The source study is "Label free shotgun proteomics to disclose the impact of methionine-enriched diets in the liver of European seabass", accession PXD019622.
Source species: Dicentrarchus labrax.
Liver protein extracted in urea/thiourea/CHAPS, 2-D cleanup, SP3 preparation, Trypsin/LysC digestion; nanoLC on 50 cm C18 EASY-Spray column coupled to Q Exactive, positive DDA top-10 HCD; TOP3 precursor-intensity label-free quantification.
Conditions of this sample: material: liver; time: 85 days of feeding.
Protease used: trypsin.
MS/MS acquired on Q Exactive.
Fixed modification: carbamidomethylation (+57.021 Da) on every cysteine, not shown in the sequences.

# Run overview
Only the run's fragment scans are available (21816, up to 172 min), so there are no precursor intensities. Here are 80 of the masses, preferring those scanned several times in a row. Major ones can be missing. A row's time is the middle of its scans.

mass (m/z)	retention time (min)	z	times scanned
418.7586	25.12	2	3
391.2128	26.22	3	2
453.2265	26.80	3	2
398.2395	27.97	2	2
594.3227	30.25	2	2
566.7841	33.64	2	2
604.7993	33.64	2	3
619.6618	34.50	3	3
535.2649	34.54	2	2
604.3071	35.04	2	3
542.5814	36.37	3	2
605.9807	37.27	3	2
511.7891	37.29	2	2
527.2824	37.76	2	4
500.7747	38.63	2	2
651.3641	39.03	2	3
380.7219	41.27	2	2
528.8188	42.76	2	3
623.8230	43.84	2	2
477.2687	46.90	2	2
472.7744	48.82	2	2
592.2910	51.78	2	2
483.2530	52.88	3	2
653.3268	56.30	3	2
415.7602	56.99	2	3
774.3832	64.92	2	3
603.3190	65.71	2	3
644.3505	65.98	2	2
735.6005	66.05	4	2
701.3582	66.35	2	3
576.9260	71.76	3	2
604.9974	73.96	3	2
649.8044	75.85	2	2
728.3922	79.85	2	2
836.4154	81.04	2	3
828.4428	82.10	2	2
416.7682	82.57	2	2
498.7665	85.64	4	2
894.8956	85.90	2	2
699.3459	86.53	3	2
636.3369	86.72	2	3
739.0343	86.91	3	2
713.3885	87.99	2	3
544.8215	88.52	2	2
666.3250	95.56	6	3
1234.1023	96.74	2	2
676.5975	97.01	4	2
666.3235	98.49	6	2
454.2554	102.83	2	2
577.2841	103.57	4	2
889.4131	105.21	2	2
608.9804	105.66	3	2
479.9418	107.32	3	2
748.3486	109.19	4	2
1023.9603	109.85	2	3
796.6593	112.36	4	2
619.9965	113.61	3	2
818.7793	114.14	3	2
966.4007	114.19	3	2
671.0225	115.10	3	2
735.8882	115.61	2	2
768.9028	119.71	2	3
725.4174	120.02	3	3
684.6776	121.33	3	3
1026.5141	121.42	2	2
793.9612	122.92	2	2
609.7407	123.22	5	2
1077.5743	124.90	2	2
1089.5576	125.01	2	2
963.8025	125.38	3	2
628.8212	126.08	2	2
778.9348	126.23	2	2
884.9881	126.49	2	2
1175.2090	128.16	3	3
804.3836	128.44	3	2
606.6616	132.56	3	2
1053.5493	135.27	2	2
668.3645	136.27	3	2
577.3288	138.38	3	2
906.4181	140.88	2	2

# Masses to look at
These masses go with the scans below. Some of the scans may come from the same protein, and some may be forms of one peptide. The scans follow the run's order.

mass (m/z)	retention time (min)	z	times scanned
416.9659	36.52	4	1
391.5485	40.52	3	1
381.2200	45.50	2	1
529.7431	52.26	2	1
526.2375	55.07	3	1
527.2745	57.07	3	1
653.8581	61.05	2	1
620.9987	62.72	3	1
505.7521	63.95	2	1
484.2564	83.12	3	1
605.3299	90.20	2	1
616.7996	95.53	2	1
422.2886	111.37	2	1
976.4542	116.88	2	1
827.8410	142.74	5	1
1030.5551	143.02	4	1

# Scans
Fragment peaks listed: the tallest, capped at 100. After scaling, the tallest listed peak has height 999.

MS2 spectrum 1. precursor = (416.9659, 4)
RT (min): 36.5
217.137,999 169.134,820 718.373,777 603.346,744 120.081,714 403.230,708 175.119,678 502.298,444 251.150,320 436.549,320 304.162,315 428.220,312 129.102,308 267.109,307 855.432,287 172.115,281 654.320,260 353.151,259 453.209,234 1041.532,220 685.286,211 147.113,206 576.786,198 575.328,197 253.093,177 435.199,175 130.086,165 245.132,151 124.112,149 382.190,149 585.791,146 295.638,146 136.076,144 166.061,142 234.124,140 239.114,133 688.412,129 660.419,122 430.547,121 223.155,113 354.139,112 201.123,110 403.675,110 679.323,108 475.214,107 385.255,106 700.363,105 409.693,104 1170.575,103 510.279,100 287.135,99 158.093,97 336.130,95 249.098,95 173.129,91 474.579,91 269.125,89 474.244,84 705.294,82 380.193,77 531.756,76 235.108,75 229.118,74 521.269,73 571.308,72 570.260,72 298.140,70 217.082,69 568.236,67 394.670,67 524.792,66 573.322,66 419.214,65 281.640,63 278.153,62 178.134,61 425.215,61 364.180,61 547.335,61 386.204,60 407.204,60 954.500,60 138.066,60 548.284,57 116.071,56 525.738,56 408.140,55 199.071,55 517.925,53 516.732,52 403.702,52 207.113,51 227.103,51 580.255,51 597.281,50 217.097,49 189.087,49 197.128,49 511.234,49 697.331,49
Putative IDs: {"LMLHESVHDTVVER": "firm, 99%"}
Source protein: Alpha-aminoadipic semialdehyde dehydrogenase (aldh7a1, A0A8P4GDB5)
Peak assignments:
158.09: y1-NH3
173.13: internal-TV-CO
175.12: y1
189.09: internal-ES-CO
199.07: internal-ES-H2O
201.12: internal-TV
217.08: internal-ES
217.14: a2
223.16: internal-LH-CO
229.12: internal-VE
239.11: internal-HE-CO
245.13: b2
249.10: internal-HE-H2O
251.15: internal-LH
253.09: internal-HD
267.11: internal-HE
287.14: y2-NH3
304.16: y2
336.13: internal-HES-H2O
354.14: internal-HES
380.19: internal-LHE
382.19: internal-MLH
386.20: y3-NH3
403.23: y3
419.21: y7-H2O²⁺
428.22: y7²⁺
436.55: y11³⁺
453.21: internal-HESV
474.24: b8²⁺
502.30: y4
511.23: internal-MLHE
517.93: y13³⁺
521.27: y9²⁺
531.76: b9²⁺
576.79: y10-H2O²⁺
585.79: y10²⁺
603.35: y5
654.32: y11²⁺
700.36: y6-H2O
718.37: y6
855.43: y7
954.50: y8
1041.53: y9
1170.58: y10

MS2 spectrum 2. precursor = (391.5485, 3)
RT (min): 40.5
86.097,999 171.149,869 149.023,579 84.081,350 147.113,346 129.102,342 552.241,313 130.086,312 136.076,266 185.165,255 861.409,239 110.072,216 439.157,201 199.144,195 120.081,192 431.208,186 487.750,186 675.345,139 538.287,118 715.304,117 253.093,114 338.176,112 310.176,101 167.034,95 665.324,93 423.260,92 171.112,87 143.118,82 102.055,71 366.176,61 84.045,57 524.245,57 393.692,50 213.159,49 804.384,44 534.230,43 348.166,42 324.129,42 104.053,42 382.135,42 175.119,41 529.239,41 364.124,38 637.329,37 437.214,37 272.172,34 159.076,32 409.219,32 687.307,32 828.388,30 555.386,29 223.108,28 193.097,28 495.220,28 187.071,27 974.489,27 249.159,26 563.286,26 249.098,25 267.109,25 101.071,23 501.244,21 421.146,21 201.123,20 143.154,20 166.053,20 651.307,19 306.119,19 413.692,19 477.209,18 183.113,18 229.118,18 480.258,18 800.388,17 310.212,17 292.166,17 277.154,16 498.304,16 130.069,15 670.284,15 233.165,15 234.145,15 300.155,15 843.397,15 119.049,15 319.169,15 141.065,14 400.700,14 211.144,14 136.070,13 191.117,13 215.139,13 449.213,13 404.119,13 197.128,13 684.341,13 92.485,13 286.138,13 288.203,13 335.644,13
Putative IDs: {"VVLGEHDLYK": "firm, 99%"}
Source protein: pancreatic elastase (LOC127372260, A0A8C4H7H0)
Peak assignments:
84.05: immonium E-H2O
84.08: immonium K-NH3
86.10: immonium L/I
102.06: immonium E
110.07: immonium H
129.10: y1-H2O
130.09: y1-NH3
136.08: immonium Y
143.12: internal-LG-CO
147.11: y1
159.08: internal-GE-CO
171.11: internal-LG
171.15: a2
185.17: internal-VL-CO
187.07: internal-GE
199.14: b2
201.12: internal-DL-CO
213.16: internal-VL
229.12: internal-DL
249.10: internal-EH-H2O
249.16: internal-LY-CO
253.09: internal-HD
267.11: internal-EH
277.15: internal-LY
292.17: y2-H2O
300.16: internal-LGE
306.12: internal-GEH-H2O
310.18: y2
324.13: internal-GEH
338.18: y5²⁺
364.12: internal-EHD-H2O
366.18: internal-HDL
382.14: internal-EHD
393.69: y6-H2O²⁺
423.26: y3
431.21: y7²⁺
437.21: internal-LGEH
439.16: internal-GEHD
487.75: y8²⁺
495.22: internal-EHDL
529.24: internal-HDLY
538.29: y4
675.35: y5
804.38: y6
843.40: y7-H2O
861.41: y7
974.49: y8

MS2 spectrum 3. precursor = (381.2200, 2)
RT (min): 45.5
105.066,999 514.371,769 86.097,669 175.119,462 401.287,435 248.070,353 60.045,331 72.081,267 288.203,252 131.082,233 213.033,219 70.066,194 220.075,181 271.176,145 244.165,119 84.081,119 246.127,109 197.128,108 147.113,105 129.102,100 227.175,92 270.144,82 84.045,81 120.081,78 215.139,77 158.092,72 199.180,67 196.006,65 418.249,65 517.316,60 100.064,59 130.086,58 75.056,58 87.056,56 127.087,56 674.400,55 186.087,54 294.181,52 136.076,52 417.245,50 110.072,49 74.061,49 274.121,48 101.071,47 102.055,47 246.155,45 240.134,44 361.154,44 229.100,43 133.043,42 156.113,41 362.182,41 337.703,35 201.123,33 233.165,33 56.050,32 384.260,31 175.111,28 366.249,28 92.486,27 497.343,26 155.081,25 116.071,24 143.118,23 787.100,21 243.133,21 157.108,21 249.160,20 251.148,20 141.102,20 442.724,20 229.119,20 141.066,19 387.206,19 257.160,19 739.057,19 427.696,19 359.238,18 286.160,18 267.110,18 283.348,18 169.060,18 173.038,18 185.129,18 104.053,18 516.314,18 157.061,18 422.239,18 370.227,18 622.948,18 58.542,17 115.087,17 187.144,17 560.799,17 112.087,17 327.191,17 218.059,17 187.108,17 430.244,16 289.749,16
Putative IDs: {"MAASLLR": "speculative, 25%"}
Source protein: ATP synthase peripheral stalk subunit F6, mitochondrial (si:ch211-140m22.7, A0A8C4DBN4), if the peptide is right
Peak assignments:
60.05: immonium S
86.10: immonium L/I
104.05: immonium M
112.09: immonium R-NH3
157.11: y1-H2O
158.09: y1-NH3
175.12: y1
246.13: a3
271.18: y2-NH3
274.12: b3
288.20: y2
361.15: b4
384.26: y3-NH3
401.29: y3

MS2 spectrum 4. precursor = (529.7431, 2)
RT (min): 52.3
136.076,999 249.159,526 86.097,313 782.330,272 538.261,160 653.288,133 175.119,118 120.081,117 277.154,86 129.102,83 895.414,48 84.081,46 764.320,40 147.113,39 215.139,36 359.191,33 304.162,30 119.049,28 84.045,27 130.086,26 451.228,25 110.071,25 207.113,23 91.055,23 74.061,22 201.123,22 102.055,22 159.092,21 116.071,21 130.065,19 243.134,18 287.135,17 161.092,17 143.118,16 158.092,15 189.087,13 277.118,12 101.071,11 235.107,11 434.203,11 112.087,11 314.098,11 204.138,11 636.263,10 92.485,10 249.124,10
Putative IDs: {"YLEDSFER": "firm, 99%"}
Source protein: pancreatic elastase (LOC127372260, A0A8C4H7H0)
Peak assignments:
84.05: immonium E-H2O
86.10: immonium L/I
102.06: immonium E
112.09: immonium R-NH3
120.08: immonium F
136.08: immonium Y
158.09: y1-NH3
175.12: y1
207.11: internal-SF-CO
215.14: internal-LE-CO
235.11: internal-SF
243.13: internal-LE
249.12: internal-FE-CO
249.16: a2
277.12: internal-FE
277.15: b2
287.14: y2-NH3
304.16: y2
434.20: y3-NH3
451.23: y3
538.26: y4
636.26: y5-NH3
653.29: y5
764.32: y6-H2O
782.33: y6
895.41: y7

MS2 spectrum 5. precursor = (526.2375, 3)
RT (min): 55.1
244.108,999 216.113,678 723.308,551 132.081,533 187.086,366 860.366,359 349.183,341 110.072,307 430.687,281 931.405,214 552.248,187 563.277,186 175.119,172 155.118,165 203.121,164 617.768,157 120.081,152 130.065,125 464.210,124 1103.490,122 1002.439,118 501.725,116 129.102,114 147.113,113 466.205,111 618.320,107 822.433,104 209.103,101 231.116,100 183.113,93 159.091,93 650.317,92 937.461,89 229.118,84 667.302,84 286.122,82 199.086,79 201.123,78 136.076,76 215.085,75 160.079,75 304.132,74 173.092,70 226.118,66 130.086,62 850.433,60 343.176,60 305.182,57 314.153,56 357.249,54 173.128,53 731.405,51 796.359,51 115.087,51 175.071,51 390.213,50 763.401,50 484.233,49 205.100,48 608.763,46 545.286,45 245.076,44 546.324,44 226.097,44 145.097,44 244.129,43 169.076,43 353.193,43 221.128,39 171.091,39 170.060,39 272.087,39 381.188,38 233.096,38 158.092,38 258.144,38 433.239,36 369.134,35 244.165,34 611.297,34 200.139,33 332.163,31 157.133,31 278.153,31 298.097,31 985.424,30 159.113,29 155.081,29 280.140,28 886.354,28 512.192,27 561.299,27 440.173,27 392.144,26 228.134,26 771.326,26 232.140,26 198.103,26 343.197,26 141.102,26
Putative IDs: {"GWVMTAAHCVDSSR": "firm, 99%"}
Source protein: pancreatic elastase (LOC127372260, A0A8C4H7H0)
Peak assignments:
110.07: immonium H
145.10: internal-TA-CO
155.08: internal-TA-H2O
158.09: y1-NH3
159.09: immonium W
173.09: internal-TA
175.07: internal-SS
175.12: y1
203.12: internal-VM-CO
205.10: internal-MT-CO
209.10: internal-AH
215.09: internal-MT-H2O
216.11: a2
226.10: b2-H2O
226.12: internal-TAA-H2O
231.12: internal-VM
233.10: internal-MT
244.11: b2
244.13: internal-TAA
280.14: internal-AAH
286.12: internal-MTA-H2O
298.10: internal-HC
304.13: internal-MTA
314.15: internal-VMT-H2O
332.16: internal-VMT
343.18: b3
349.18: y3
369.13: internal-AHC
381.19: internal-TAAH
430.69: y7²⁺
440.17: internal-AAHC
464.21: y4
466.21: y8²⁺
501.73: y9²⁺
512.19: internal-HCVD
552.25: y10²⁺
563.28: y5
608.76: y11-H2O²⁺
617.77: y11²⁺
667.30: y12²⁺
723.31: y6
860.37: y7
931.41: y8
1002.44: y9
1103.49: y10

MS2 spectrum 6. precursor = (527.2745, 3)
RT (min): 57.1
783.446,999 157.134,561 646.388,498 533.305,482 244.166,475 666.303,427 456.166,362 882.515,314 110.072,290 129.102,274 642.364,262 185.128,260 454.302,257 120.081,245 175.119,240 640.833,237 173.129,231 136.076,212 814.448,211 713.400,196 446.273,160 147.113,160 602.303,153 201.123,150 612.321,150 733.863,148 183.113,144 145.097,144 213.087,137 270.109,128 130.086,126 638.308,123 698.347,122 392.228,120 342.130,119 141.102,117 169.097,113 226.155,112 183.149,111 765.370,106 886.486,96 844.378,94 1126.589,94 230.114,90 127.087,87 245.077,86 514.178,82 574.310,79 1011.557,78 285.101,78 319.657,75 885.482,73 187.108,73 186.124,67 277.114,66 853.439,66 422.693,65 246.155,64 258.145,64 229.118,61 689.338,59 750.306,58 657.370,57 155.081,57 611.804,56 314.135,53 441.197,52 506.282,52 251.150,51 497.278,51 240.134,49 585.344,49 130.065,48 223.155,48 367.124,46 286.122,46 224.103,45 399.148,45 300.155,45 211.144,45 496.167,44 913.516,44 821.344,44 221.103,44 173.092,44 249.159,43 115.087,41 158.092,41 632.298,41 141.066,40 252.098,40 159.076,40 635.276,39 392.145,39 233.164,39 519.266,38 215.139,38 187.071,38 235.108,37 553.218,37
Putative IDs: {"IADGPDEVHLSSIAR": "firm, 99%"}
Source protein: Acyl-CoA dehydrogenase family member 11 (ACAD11, E6ZIY7)
Peak assignments:
110.07: immonium H
157.13: a2
158.09: y1-NH3
175.12: y1
185.13: b2
246.16: y2
270.11: internal-DGP
300.16: b3
342.13: internal-PDE
392.23: y7²⁺
399.15: internal-GPDE
441.20: internal-PDEV
446.27: y4
497.28: y9-H2O²⁺
506.28: y9²⁺
533.31: y5
612.32: y11²⁺
640.83: y12²⁺
646.39: y6
689.34: y13-H2O²⁺
698.35: y13²⁺
733.86: y14²⁺
783.45: y7
882.52: y8
1011.56: y9
1126.59: y10

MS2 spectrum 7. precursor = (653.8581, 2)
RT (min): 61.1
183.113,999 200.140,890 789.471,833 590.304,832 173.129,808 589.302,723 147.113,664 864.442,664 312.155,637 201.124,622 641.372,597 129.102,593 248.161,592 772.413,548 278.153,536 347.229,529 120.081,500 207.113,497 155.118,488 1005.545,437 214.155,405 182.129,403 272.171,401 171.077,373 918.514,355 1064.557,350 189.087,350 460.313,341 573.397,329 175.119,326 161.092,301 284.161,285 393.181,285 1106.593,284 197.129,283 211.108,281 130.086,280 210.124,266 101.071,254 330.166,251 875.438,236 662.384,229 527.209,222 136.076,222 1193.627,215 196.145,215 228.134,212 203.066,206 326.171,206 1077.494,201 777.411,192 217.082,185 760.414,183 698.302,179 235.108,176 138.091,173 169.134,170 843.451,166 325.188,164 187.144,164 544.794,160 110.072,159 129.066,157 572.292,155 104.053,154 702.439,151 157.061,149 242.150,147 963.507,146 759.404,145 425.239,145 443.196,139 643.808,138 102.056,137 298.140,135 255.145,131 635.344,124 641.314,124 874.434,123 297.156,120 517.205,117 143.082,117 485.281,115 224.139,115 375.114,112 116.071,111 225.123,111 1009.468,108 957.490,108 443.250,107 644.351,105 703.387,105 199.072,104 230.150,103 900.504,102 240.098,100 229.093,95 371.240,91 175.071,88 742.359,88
Putative IDs: {"LSTSESELLVTK": "firm, 99%"}
Source protein: C1q domain-containing protein (LOC127364030, A0A8C4HK67)
Peak assignments:
102.06: immonium E
129.10: y1-H2O
130.09: y1-NH3
147.11: y1
173.13: a2
183.11: b2-H2O
201.12: b2
230.15: y2-H2O
248.16: y2
284.16: b3-H2O
312.16: internal-SEL-H2O
330.17: internal-SEL
347.23: y3
443.25: internal-SELL
460.31: y4
544.79: y10-H2O²⁺
573.40: y5
702.44: y6
789.47: y7
900.50: y8-H2O
918.51: y8
1005.55: y9
1106.59: y10
1193.63: y11
Probable co-eluting peptide: SFNNAMGVNVPR/2 at m/z 653.32, with y1 175.12, b2 235.11, y2 272.17, y3 371.24, y4 485.28, y6 641.37, y7 772.41, y8 843.45, y9 957.49

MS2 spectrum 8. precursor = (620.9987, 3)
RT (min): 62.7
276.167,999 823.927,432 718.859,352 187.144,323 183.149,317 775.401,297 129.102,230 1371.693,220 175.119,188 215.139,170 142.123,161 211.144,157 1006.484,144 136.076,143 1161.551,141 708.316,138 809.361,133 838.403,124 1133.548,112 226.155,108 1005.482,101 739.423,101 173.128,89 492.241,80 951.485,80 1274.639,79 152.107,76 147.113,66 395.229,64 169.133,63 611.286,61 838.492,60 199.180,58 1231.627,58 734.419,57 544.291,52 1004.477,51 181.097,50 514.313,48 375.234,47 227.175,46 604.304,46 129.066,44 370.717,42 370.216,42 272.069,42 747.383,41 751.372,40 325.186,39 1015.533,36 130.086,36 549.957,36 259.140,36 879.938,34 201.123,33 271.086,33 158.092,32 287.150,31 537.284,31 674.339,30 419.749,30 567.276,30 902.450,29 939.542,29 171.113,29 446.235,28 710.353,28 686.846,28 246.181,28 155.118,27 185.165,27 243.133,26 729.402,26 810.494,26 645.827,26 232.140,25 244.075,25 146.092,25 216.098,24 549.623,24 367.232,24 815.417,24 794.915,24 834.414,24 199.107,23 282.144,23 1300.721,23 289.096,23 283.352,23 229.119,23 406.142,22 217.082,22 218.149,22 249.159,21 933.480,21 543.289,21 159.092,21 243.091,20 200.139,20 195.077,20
Putative IDs: {"LTPLFRPQVTSETDTR": "firm, 99%"}
Source protein: non-specific serine/threonine protein kinase (A0A8C4GKN3)
Peak assignments:
158.09: y1-NH3
171.11: internal-TP-CO
173.13: internal-VT-CO
175.12: y1
181.10: internal-TP-H2O
183.15: internal-PL-CO
187.14: a2
199.11: internal-TP
201.12: internal-VT
211.14: internal-PL
215.14: b2
217.08: internal-SE
259.14: y2-NH3
276.17: y2
325.19: internal-PQV
492.24: y4
514.31: internal-PLFR
549.62: y14³⁺
549.96: y14³⁺+i
567.28: y10²⁺
708.32: y6
710.35: y12-NH3²⁺
718.86: y12²⁺
739.42: internal-PLFRPQ
775.40: y13²⁺
809.36: y7
815.42: y14-NH3²⁺
823.93: y14²⁺
1133.55: y10

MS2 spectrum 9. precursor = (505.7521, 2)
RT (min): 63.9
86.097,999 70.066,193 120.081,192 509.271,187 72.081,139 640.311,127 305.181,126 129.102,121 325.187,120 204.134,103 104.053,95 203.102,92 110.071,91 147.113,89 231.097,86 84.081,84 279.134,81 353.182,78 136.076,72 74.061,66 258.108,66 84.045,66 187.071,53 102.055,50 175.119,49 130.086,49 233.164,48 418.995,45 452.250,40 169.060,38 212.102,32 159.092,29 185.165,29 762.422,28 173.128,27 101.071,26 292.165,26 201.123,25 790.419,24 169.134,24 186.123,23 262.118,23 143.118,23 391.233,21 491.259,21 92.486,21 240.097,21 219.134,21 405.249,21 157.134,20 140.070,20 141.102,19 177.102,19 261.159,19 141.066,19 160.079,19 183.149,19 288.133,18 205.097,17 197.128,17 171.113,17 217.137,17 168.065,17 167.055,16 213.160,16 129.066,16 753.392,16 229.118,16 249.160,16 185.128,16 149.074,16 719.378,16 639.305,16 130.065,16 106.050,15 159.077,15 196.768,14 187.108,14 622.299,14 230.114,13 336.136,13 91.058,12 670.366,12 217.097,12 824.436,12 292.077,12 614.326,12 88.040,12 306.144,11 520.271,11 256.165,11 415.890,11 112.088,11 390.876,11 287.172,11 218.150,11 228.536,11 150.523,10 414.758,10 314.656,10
Putative IDs: {"EGALMGFTGK": "firm, 99%"}
Source protein: Citramalyl-CoA lyase, mitochondrial (clybl, A0A8C4GLM9)
Peak assignments:
74.06: immonium T
84.05: immonium E-H2O
84.08: immonium K-NH3
86.10: immonium L/I
101.07: internal-GA-CO
102.06: a1
104.05: immonium M
120.08: immonium F
129.07: internal-GA
129.10: y1-H2O
130.09: y1-NH3
147.11: y1
157.13: internal-AL-CO
159.08: a2
169.06: b2-H2O
177.10: internal-GF-CO
185.13: internal-AL
186.12: y2-H2O
187.07: b2
187.11: y2-NH3
204.13: y2
205.10: internal-GF
230.11: a3
240.10: b3-H2O
258.11: b3
287.17: y3-H2O
288.13: internal-GFT-H2O
305.18: y3
306.14: internal-GFT
336.14: internal-MGF
353.18: b4-H2O
452.25: y4
491.26: y5-H2O
509.27: y5
622.30: y6-H2O
640.31: y6
753.39: y7
824.44: y8

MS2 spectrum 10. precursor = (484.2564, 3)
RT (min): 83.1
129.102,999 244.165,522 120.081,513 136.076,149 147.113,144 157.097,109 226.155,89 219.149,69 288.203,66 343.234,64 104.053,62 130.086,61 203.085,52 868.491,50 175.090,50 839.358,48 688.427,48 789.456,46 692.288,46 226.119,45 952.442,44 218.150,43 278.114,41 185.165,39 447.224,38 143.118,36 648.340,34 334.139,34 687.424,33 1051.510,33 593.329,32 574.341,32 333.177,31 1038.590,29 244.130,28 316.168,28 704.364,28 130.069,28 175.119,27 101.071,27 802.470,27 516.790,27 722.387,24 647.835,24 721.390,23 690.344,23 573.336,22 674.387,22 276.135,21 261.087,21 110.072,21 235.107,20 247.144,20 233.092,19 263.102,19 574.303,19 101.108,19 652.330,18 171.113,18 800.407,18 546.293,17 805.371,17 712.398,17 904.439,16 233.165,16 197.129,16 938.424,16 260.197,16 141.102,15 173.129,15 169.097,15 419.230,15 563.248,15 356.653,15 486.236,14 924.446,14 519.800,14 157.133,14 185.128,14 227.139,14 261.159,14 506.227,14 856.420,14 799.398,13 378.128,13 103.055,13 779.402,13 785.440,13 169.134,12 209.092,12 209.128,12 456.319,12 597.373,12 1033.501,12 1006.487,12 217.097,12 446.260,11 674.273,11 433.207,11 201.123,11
Putative IDs: {"GVFDDKGEFIVPK": "firm, 99%"}
Source protein: Phytanoyl-CoA dioxygenase domain-containing protein 1 (A0A8C4IE18)
Peak assignments:
101.11: immonium K
120.08: immonium F
129.10: a2
130.09: y1-NH3
147.11: y1
157.10: b2
169.13: internal-VP-CO
197.13: internal-VP
219.15: internal-VF-CO
226.16: y2-H2O
227.14: y2-NH3
233.17: internal-FI-CO
235.11: internal-FD-CO
244.13: internal-DK
244.17: y2
247.14: internal-VF
261.16: internal-FI
263.10: internal-FD
334.14: internal-GEF
343.23: y3
378.13: internal-FDD
447.22: internal-GEFI
456.32: y4
506.23: internal-FDDK
516.79: y9²⁺
574.30: y10²⁺
647.84: y11²⁺
648.34: y11²⁺+i
789.46: y7
Probable co-eluting peptide: MALVGLGVDHTVLK/3 at m/z 484.95, with b2 203.09, y2 260.20, b3 316.17, y5 597.37, y6 712.40, y8 868.49, y10 1038.59

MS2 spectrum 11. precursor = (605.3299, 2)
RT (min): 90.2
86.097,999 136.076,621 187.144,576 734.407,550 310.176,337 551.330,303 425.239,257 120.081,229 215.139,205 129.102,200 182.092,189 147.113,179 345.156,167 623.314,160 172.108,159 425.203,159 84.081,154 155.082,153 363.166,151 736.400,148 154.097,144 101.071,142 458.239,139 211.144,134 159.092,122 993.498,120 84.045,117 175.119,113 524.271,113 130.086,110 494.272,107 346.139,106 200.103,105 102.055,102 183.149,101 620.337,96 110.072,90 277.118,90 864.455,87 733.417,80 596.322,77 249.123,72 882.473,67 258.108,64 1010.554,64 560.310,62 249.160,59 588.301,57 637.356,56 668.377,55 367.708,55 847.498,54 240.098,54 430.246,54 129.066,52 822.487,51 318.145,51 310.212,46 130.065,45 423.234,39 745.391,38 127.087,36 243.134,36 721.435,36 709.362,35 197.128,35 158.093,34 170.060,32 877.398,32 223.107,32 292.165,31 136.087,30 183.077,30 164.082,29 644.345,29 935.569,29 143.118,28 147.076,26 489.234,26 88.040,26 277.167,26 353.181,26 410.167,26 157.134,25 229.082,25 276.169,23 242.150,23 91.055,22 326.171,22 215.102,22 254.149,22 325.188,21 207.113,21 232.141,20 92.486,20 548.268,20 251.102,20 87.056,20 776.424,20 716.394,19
Putative IDs: {"QAYLPLVDYK": "firm, 99%"}
Source protein: pancreatic elastase (LOC127372260, A0A8C4H7H0)
Peak assignments:
84.05: immonium Q-NH3
84.08: immonium K-NH3
86.10: immonium L/I
88.04: immonium D
101.07: a1
129.10: y1-H2O
130.09: y1-NH3
136.08: immonium Y
147.11: y1
172.11: a2
182.09: b2-H2O
183.08: b2-NH3
183.15: internal-LP-CO
200.10: b2
211.14: internal-LP
215.10: internal-VD
292.17: y2-H2O
310.18: y2
310.21: internal-PLV
345.16: b3-H2O
346.14: b3-NH3
363.17: b3
367.71: y6²⁺
425.20: y3
425.24: internal-PLVD
458.24: b4-H2O
524.27: y4
588.30: internal-PLVDY
596.32: precursor-H2O²⁺
637.36: y5
668.38: b6-H2O
716.39: y6-H2O
734.41: y6
847.50: y7
882.47: b8-H2O
1010.55: y8

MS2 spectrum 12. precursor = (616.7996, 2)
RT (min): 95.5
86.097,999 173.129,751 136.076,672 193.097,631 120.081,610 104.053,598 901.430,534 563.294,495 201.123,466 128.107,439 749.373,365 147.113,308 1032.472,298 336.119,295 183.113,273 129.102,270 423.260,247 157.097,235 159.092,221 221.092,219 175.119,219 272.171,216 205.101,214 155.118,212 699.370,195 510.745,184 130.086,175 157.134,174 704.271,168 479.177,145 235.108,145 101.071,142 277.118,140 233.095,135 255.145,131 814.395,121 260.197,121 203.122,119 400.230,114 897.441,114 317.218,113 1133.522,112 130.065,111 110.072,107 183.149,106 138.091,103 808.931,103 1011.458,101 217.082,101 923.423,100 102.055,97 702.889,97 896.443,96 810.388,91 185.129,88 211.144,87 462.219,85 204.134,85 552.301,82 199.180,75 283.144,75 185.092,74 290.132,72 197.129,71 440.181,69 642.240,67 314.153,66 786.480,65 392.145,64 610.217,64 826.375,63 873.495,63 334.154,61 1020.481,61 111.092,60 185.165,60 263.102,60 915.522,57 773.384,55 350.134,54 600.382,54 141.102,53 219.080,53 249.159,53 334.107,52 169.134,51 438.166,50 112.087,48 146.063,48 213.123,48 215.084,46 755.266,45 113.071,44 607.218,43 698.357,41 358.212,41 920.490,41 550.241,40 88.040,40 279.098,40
Putative IDs: {"VTMSDFEYLK": "firm, 99%"}
Source protein: non-specific serine/threonine protein kinase (A0A8C4GKN3)
Peak assignments:
86.10: immonium L/I
88.04: immonium D
102.06: immonium E
104.05: immonium M
120.08: immonium F
129.10: y1-H2O
130.09: y1-NH3
136.08: immonium Y
147.11: y1
173.13: a2
183.11: b2-H2O
201.12: b2
205.10: internal-TM-CO
215.08: internal-TM-H2O
219.08: internal-MS
233.10: internal-TM
235.11: internal-DF-CO
260.20: y2
263.10: internal-DF
277.12: internal-FE
314.15: b3-H2O
334.11: internal-MSD
350.13: internal-SDF
392.15: internal-DFE
423.26: y3
440.18: internal-FEY
479.18: internal-SDFE
552.30: y4
699.37: y5
814.40: y6
901.43: y7
1032.47: y8
1133.52: y9

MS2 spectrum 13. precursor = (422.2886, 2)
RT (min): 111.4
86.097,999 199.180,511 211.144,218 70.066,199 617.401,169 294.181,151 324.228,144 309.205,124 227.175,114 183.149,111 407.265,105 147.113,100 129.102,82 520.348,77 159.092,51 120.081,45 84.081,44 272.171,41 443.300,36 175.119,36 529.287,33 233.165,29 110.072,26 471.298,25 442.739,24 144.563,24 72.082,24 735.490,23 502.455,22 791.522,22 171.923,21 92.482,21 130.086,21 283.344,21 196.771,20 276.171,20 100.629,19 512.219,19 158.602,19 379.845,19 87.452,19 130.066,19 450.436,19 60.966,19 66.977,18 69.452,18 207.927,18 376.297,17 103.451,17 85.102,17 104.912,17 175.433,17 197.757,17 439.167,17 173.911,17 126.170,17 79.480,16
Putative IDs: {"LLPLLFK": "firm, 99%"}
Source protein: Proteasome activator complex subunit 4 (psme4a, A0A8C4GY46)
Peak assignments:
70.07: immonium P
84.08: immonium K-NH3
86.10: immonium L/I
120.08: immonium F
129.10: y1-H2O
130.09: y1-NH3
147.11: y1
183.15: internal-LP-CO
199.18: a2
211.14: internal-LP
227.18: b2
276.17: y2-H2O
294.18: y2
309.21: y5²⁺
324.23: b3
407.27: y3
471.30: internal-PLLF
520.35: y4
617.40: y5

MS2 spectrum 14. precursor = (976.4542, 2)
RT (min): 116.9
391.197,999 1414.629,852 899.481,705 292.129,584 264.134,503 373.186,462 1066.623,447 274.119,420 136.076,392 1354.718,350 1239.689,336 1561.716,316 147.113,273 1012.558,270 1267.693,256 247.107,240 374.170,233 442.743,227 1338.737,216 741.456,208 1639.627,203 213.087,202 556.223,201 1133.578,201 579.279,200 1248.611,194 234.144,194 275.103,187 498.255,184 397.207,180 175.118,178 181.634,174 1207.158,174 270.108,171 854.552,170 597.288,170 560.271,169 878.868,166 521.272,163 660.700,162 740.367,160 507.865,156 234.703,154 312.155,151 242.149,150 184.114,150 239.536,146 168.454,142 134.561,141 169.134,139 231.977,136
Putative IDs: {"QYVFPAEEEVAEYYSK": "good, 90%"}
Source protein: Acyl-CoA dehydrogenase family member 11 (ACAD11, E6ZIY7)
Peak assignments:
136.08: immonium Y
147.11: y1
234.14: y2
264.13: a2
274.12: b2-H2O
275.10: b2-NH3
292.13: b2
373.19: b3-H2O
374.17: b3-NH3
391.20: b3
397.21: y3
556.22: internal-PAEEE
560.27: y4
1414.63: y12
1561.72: y13

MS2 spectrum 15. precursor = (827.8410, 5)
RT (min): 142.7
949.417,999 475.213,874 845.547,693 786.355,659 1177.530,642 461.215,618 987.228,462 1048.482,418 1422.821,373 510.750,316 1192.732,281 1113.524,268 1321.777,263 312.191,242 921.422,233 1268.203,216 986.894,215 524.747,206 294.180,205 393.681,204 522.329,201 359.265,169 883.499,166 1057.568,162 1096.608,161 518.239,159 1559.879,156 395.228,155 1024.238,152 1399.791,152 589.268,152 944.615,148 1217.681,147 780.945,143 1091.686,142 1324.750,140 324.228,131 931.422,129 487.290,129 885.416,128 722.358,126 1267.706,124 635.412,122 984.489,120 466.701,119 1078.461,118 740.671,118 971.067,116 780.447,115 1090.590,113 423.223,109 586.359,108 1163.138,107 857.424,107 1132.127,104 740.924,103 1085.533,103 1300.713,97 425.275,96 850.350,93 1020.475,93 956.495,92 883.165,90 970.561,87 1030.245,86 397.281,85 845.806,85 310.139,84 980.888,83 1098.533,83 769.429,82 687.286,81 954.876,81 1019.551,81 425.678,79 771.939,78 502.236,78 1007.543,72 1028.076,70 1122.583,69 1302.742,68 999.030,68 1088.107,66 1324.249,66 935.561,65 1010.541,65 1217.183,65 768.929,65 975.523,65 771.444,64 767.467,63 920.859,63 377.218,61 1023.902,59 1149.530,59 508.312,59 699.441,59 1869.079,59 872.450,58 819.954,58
Putative IDs: {"VM(+15.99)DRPGNYVEPTIITGLAHDAPIVHTETFVPILYVLK": "firm, 99%"}
Source protein: Alpha-aminoadipic semialdehyde dehydrogenase (aldh7a1, A0A8P4GDB5)
Peak assignments:
294.18: internal-PTI-H2O
312.19: internal-PTI
324.23: internal-PIL
359.27: y3
393.68: b7²⁺
425.28: internal-PTII
466.70: b8-NH3²⁺
475.21: b8²⁺
487.29: internal-PILY
518.24: b4
522.33: y4
524.75: b9²⁺
586.36: internal-PILYV
589.27: b10²⁺
635.41: y5
699.44: internal-PILYVL
722.36: b7-CH4SO
771.44: y13-H2O²⁺
771.94: y13-H2O²⁺+i
780.45: y13²⁺
780.95: y13²⁺+i
786.36: b7
845.55: y7
883.17: y24³⁺
883.50: y24³⁺+i
885.42: b8-CH4SO
920.86: y25³⁺
921.42: a8
944.62: y8
949.42: b8
970.56: y17²⁺
971.07: y17²⁺+i
984.49: b9-CH4SO
986.89: y27³⁺
987.23: y27³⁺+i
1028.08: y18²⁺
1048.48: b9
1091.69: y9
1096.61: y19²⁺
1098.53: b20²⁺
1113.52: b10-CH4SO
1132.13: y20²⁺
1149.53: a10
1177.53: b10
1192.73: y10
1217.18: y22²⁺
1217.68: y22²⁺+i
1267.71: y23²⁺
1268.20: y23²⁺+i
1321.78: y11
1324.25: y24²⁺
1324.75: y24²⁺+i
1422.82: y12
1559.88: y13
1869.08: y16

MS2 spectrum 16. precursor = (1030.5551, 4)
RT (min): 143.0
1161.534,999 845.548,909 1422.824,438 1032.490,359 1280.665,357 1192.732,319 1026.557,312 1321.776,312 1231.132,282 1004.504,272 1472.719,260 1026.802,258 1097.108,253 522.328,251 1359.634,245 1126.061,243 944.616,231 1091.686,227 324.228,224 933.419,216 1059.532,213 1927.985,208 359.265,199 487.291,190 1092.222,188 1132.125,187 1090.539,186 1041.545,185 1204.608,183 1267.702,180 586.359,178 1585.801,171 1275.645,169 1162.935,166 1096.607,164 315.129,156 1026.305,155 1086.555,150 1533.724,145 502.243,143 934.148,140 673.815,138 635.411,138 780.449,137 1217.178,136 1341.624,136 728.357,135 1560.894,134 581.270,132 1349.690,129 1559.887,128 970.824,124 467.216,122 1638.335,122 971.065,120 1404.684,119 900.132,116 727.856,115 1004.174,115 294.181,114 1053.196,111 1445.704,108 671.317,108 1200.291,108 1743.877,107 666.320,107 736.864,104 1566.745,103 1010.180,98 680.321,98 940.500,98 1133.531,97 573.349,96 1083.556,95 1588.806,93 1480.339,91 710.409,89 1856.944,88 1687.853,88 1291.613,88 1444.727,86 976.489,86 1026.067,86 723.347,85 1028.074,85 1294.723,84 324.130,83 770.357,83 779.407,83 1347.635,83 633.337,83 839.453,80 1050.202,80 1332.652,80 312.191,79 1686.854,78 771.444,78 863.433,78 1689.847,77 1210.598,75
Relative to scan 15, the neutral mass is about 15.98 Da lighter. The peaks in common include scan 15's y12, y13, y13²⁺, y18²⁺, y19²⁺, y20²⁺, y22²⁺ and y23²⁺. Moved by the same mass, divided by the ion's charge: that scan's b8 to 933.42, b8²⁺ to 467.22, b9 to 1032.49, b10 to 1161.53, b10²⁺ to 581.27.
Putative IDs: {"VMDRPGNYVEPTIITGLAHDAPIVHTETFVPILYVLK": "firm, 99%"}
Source protein: Alpha-aminoadipic semialdehyde dehydrogenase (aldh7a1, A0A8P4GDB5)
Peak assignments:
294.18: internal-PTI-H2O
312.19: internal-PTI
324.13: internal-AHD
324.23: internal-PIL
359.27: y3
467.22: b8²⁺
487.29: internal-PILY
502.24: b4
522.33: y4
581.27: b10²⁺
586.36: internal-PILYV
635.41: y5
671.32: b12-H2O²⁺
680.32: b12²⁺
727.86: b13-H2O²⁺
728.36: b13-NH3²⁺
736.86: b13²⁺
770.36: b7
771.44: y13-H2O²⁺
780.45: y13²⁺
845.55: y7
863.43: b16-H2O²⁺
933.42: b8
944.62: y8
976.49: b27³⁺
1010.18: b28³⁺
1026.31: precursor-NH3⁴⁺
1026.56: precursor-NH3⁴⁺+i
1026.80: precursor-NH3⁴⁺+2i
1028.07: y18²⁺
1032.49: b9
1090.54: b20²⁺
1091.69: y9
1092.22: b30³⁺
1096.61: y19²⁺
1097.11: y19²⁺+i
1126.06: b21²⁺
1132.13: y20²⁺
1161.53: b10
1192.73: y10
1217.18: y22²⁺
1231.13: b23²⁺
1267.70: y23²⁺
1280.67: b24²⁺
1321.78: y11
1341.62: b12-H2O
1359.63: b12
1422.82: y12
1444.73: a13
1472.72: b13
1559.89: y13
1560.89: y13+i
1585.80: b14
1686.85: b15
1687.85: b15+i
1743.88: b16
1856.94: b17
1927.99: b18

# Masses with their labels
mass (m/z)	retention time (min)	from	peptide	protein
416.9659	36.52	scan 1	LMLHESVHDTVVER	aldh7a1
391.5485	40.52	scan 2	VVLGEHDLYK	pancreatic elastase (A0A8C4H7H0)
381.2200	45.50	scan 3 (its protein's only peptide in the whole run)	MAASLLR (only a guess)	si:ch211-140m22.7, if the peptide is right (rests on one peptide)
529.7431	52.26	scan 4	YLEDSFER	pancreatic elastase (A0A8C4H7H0)
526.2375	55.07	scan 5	GWVMTAAHCVDSSR	pancreatic elastase (A0A8C4H7H0)
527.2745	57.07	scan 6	IADGPDEVHLSSIAR	ACAD11
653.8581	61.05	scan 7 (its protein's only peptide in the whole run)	LSTSESELLVTK	C1q domain-containing protein (A0A8C4HK67) (rests on one peptide)
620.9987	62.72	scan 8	LTPLFRPQVTSETDTR	non-specific serine/threonine protein kinase (A0A8C4GKN3)
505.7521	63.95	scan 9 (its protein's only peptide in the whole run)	EGALMGFTGK	clybl (rests on one peptide)
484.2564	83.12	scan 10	GVFDDKGEFIVPK	Phytanoyl-CoA dioxygenase domain-containing protein 1 (A0A8C4IE18)
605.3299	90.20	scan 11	QAYLPLVDYK	pancreatic elastase (A0A8C4H7H0)
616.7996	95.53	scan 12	VTMSDFEYLK	non-specific serine/threonine protein kinase (A0A8C4GKN3)
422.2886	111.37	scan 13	LLPLLFK	psme4a
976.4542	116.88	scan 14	QYVFPAEEEVAEYYSK	ACAD11
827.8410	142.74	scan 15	VM(+15.99)DRPGNYVEPTIITGLAHDAPIVHTETFVPILYVLK	aldh7a1
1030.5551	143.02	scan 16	VMDRPGNYVEPTIITGLAHDAPIVHTETFVPILYVLK	aldh7a1

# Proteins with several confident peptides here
- Scans 1, 15 and 16: 2 peptides of Alpha-aminoadipic semialdehyde dehydrogenase (aldh7a1, A0A8P4GDB5). These scans cover residues 339-352 and 404-440 of its 542 residues.
- Scans 2, 4, 5 and 11: 4 peptides of pancreatic elastase (LOC127372260, A0A8C4H7H0). These scans cover residues 24-31, 69-82, 86-95 and 178-187 of its 268 residues.
- Scans 6 and 14: 2 peptides of Acyl-CoA dehydrogenase family member 11 (ACAD11, E6ZIY7). These scans cover residues 399-414 and 760-774 of its 788 residues.
- Scans 8 and 12: 2 peptides of non-specific serine/threonine protein kinase (A0A8C4GKN3). These scans cover residues 146-155 and 422-437 of its 521 residues.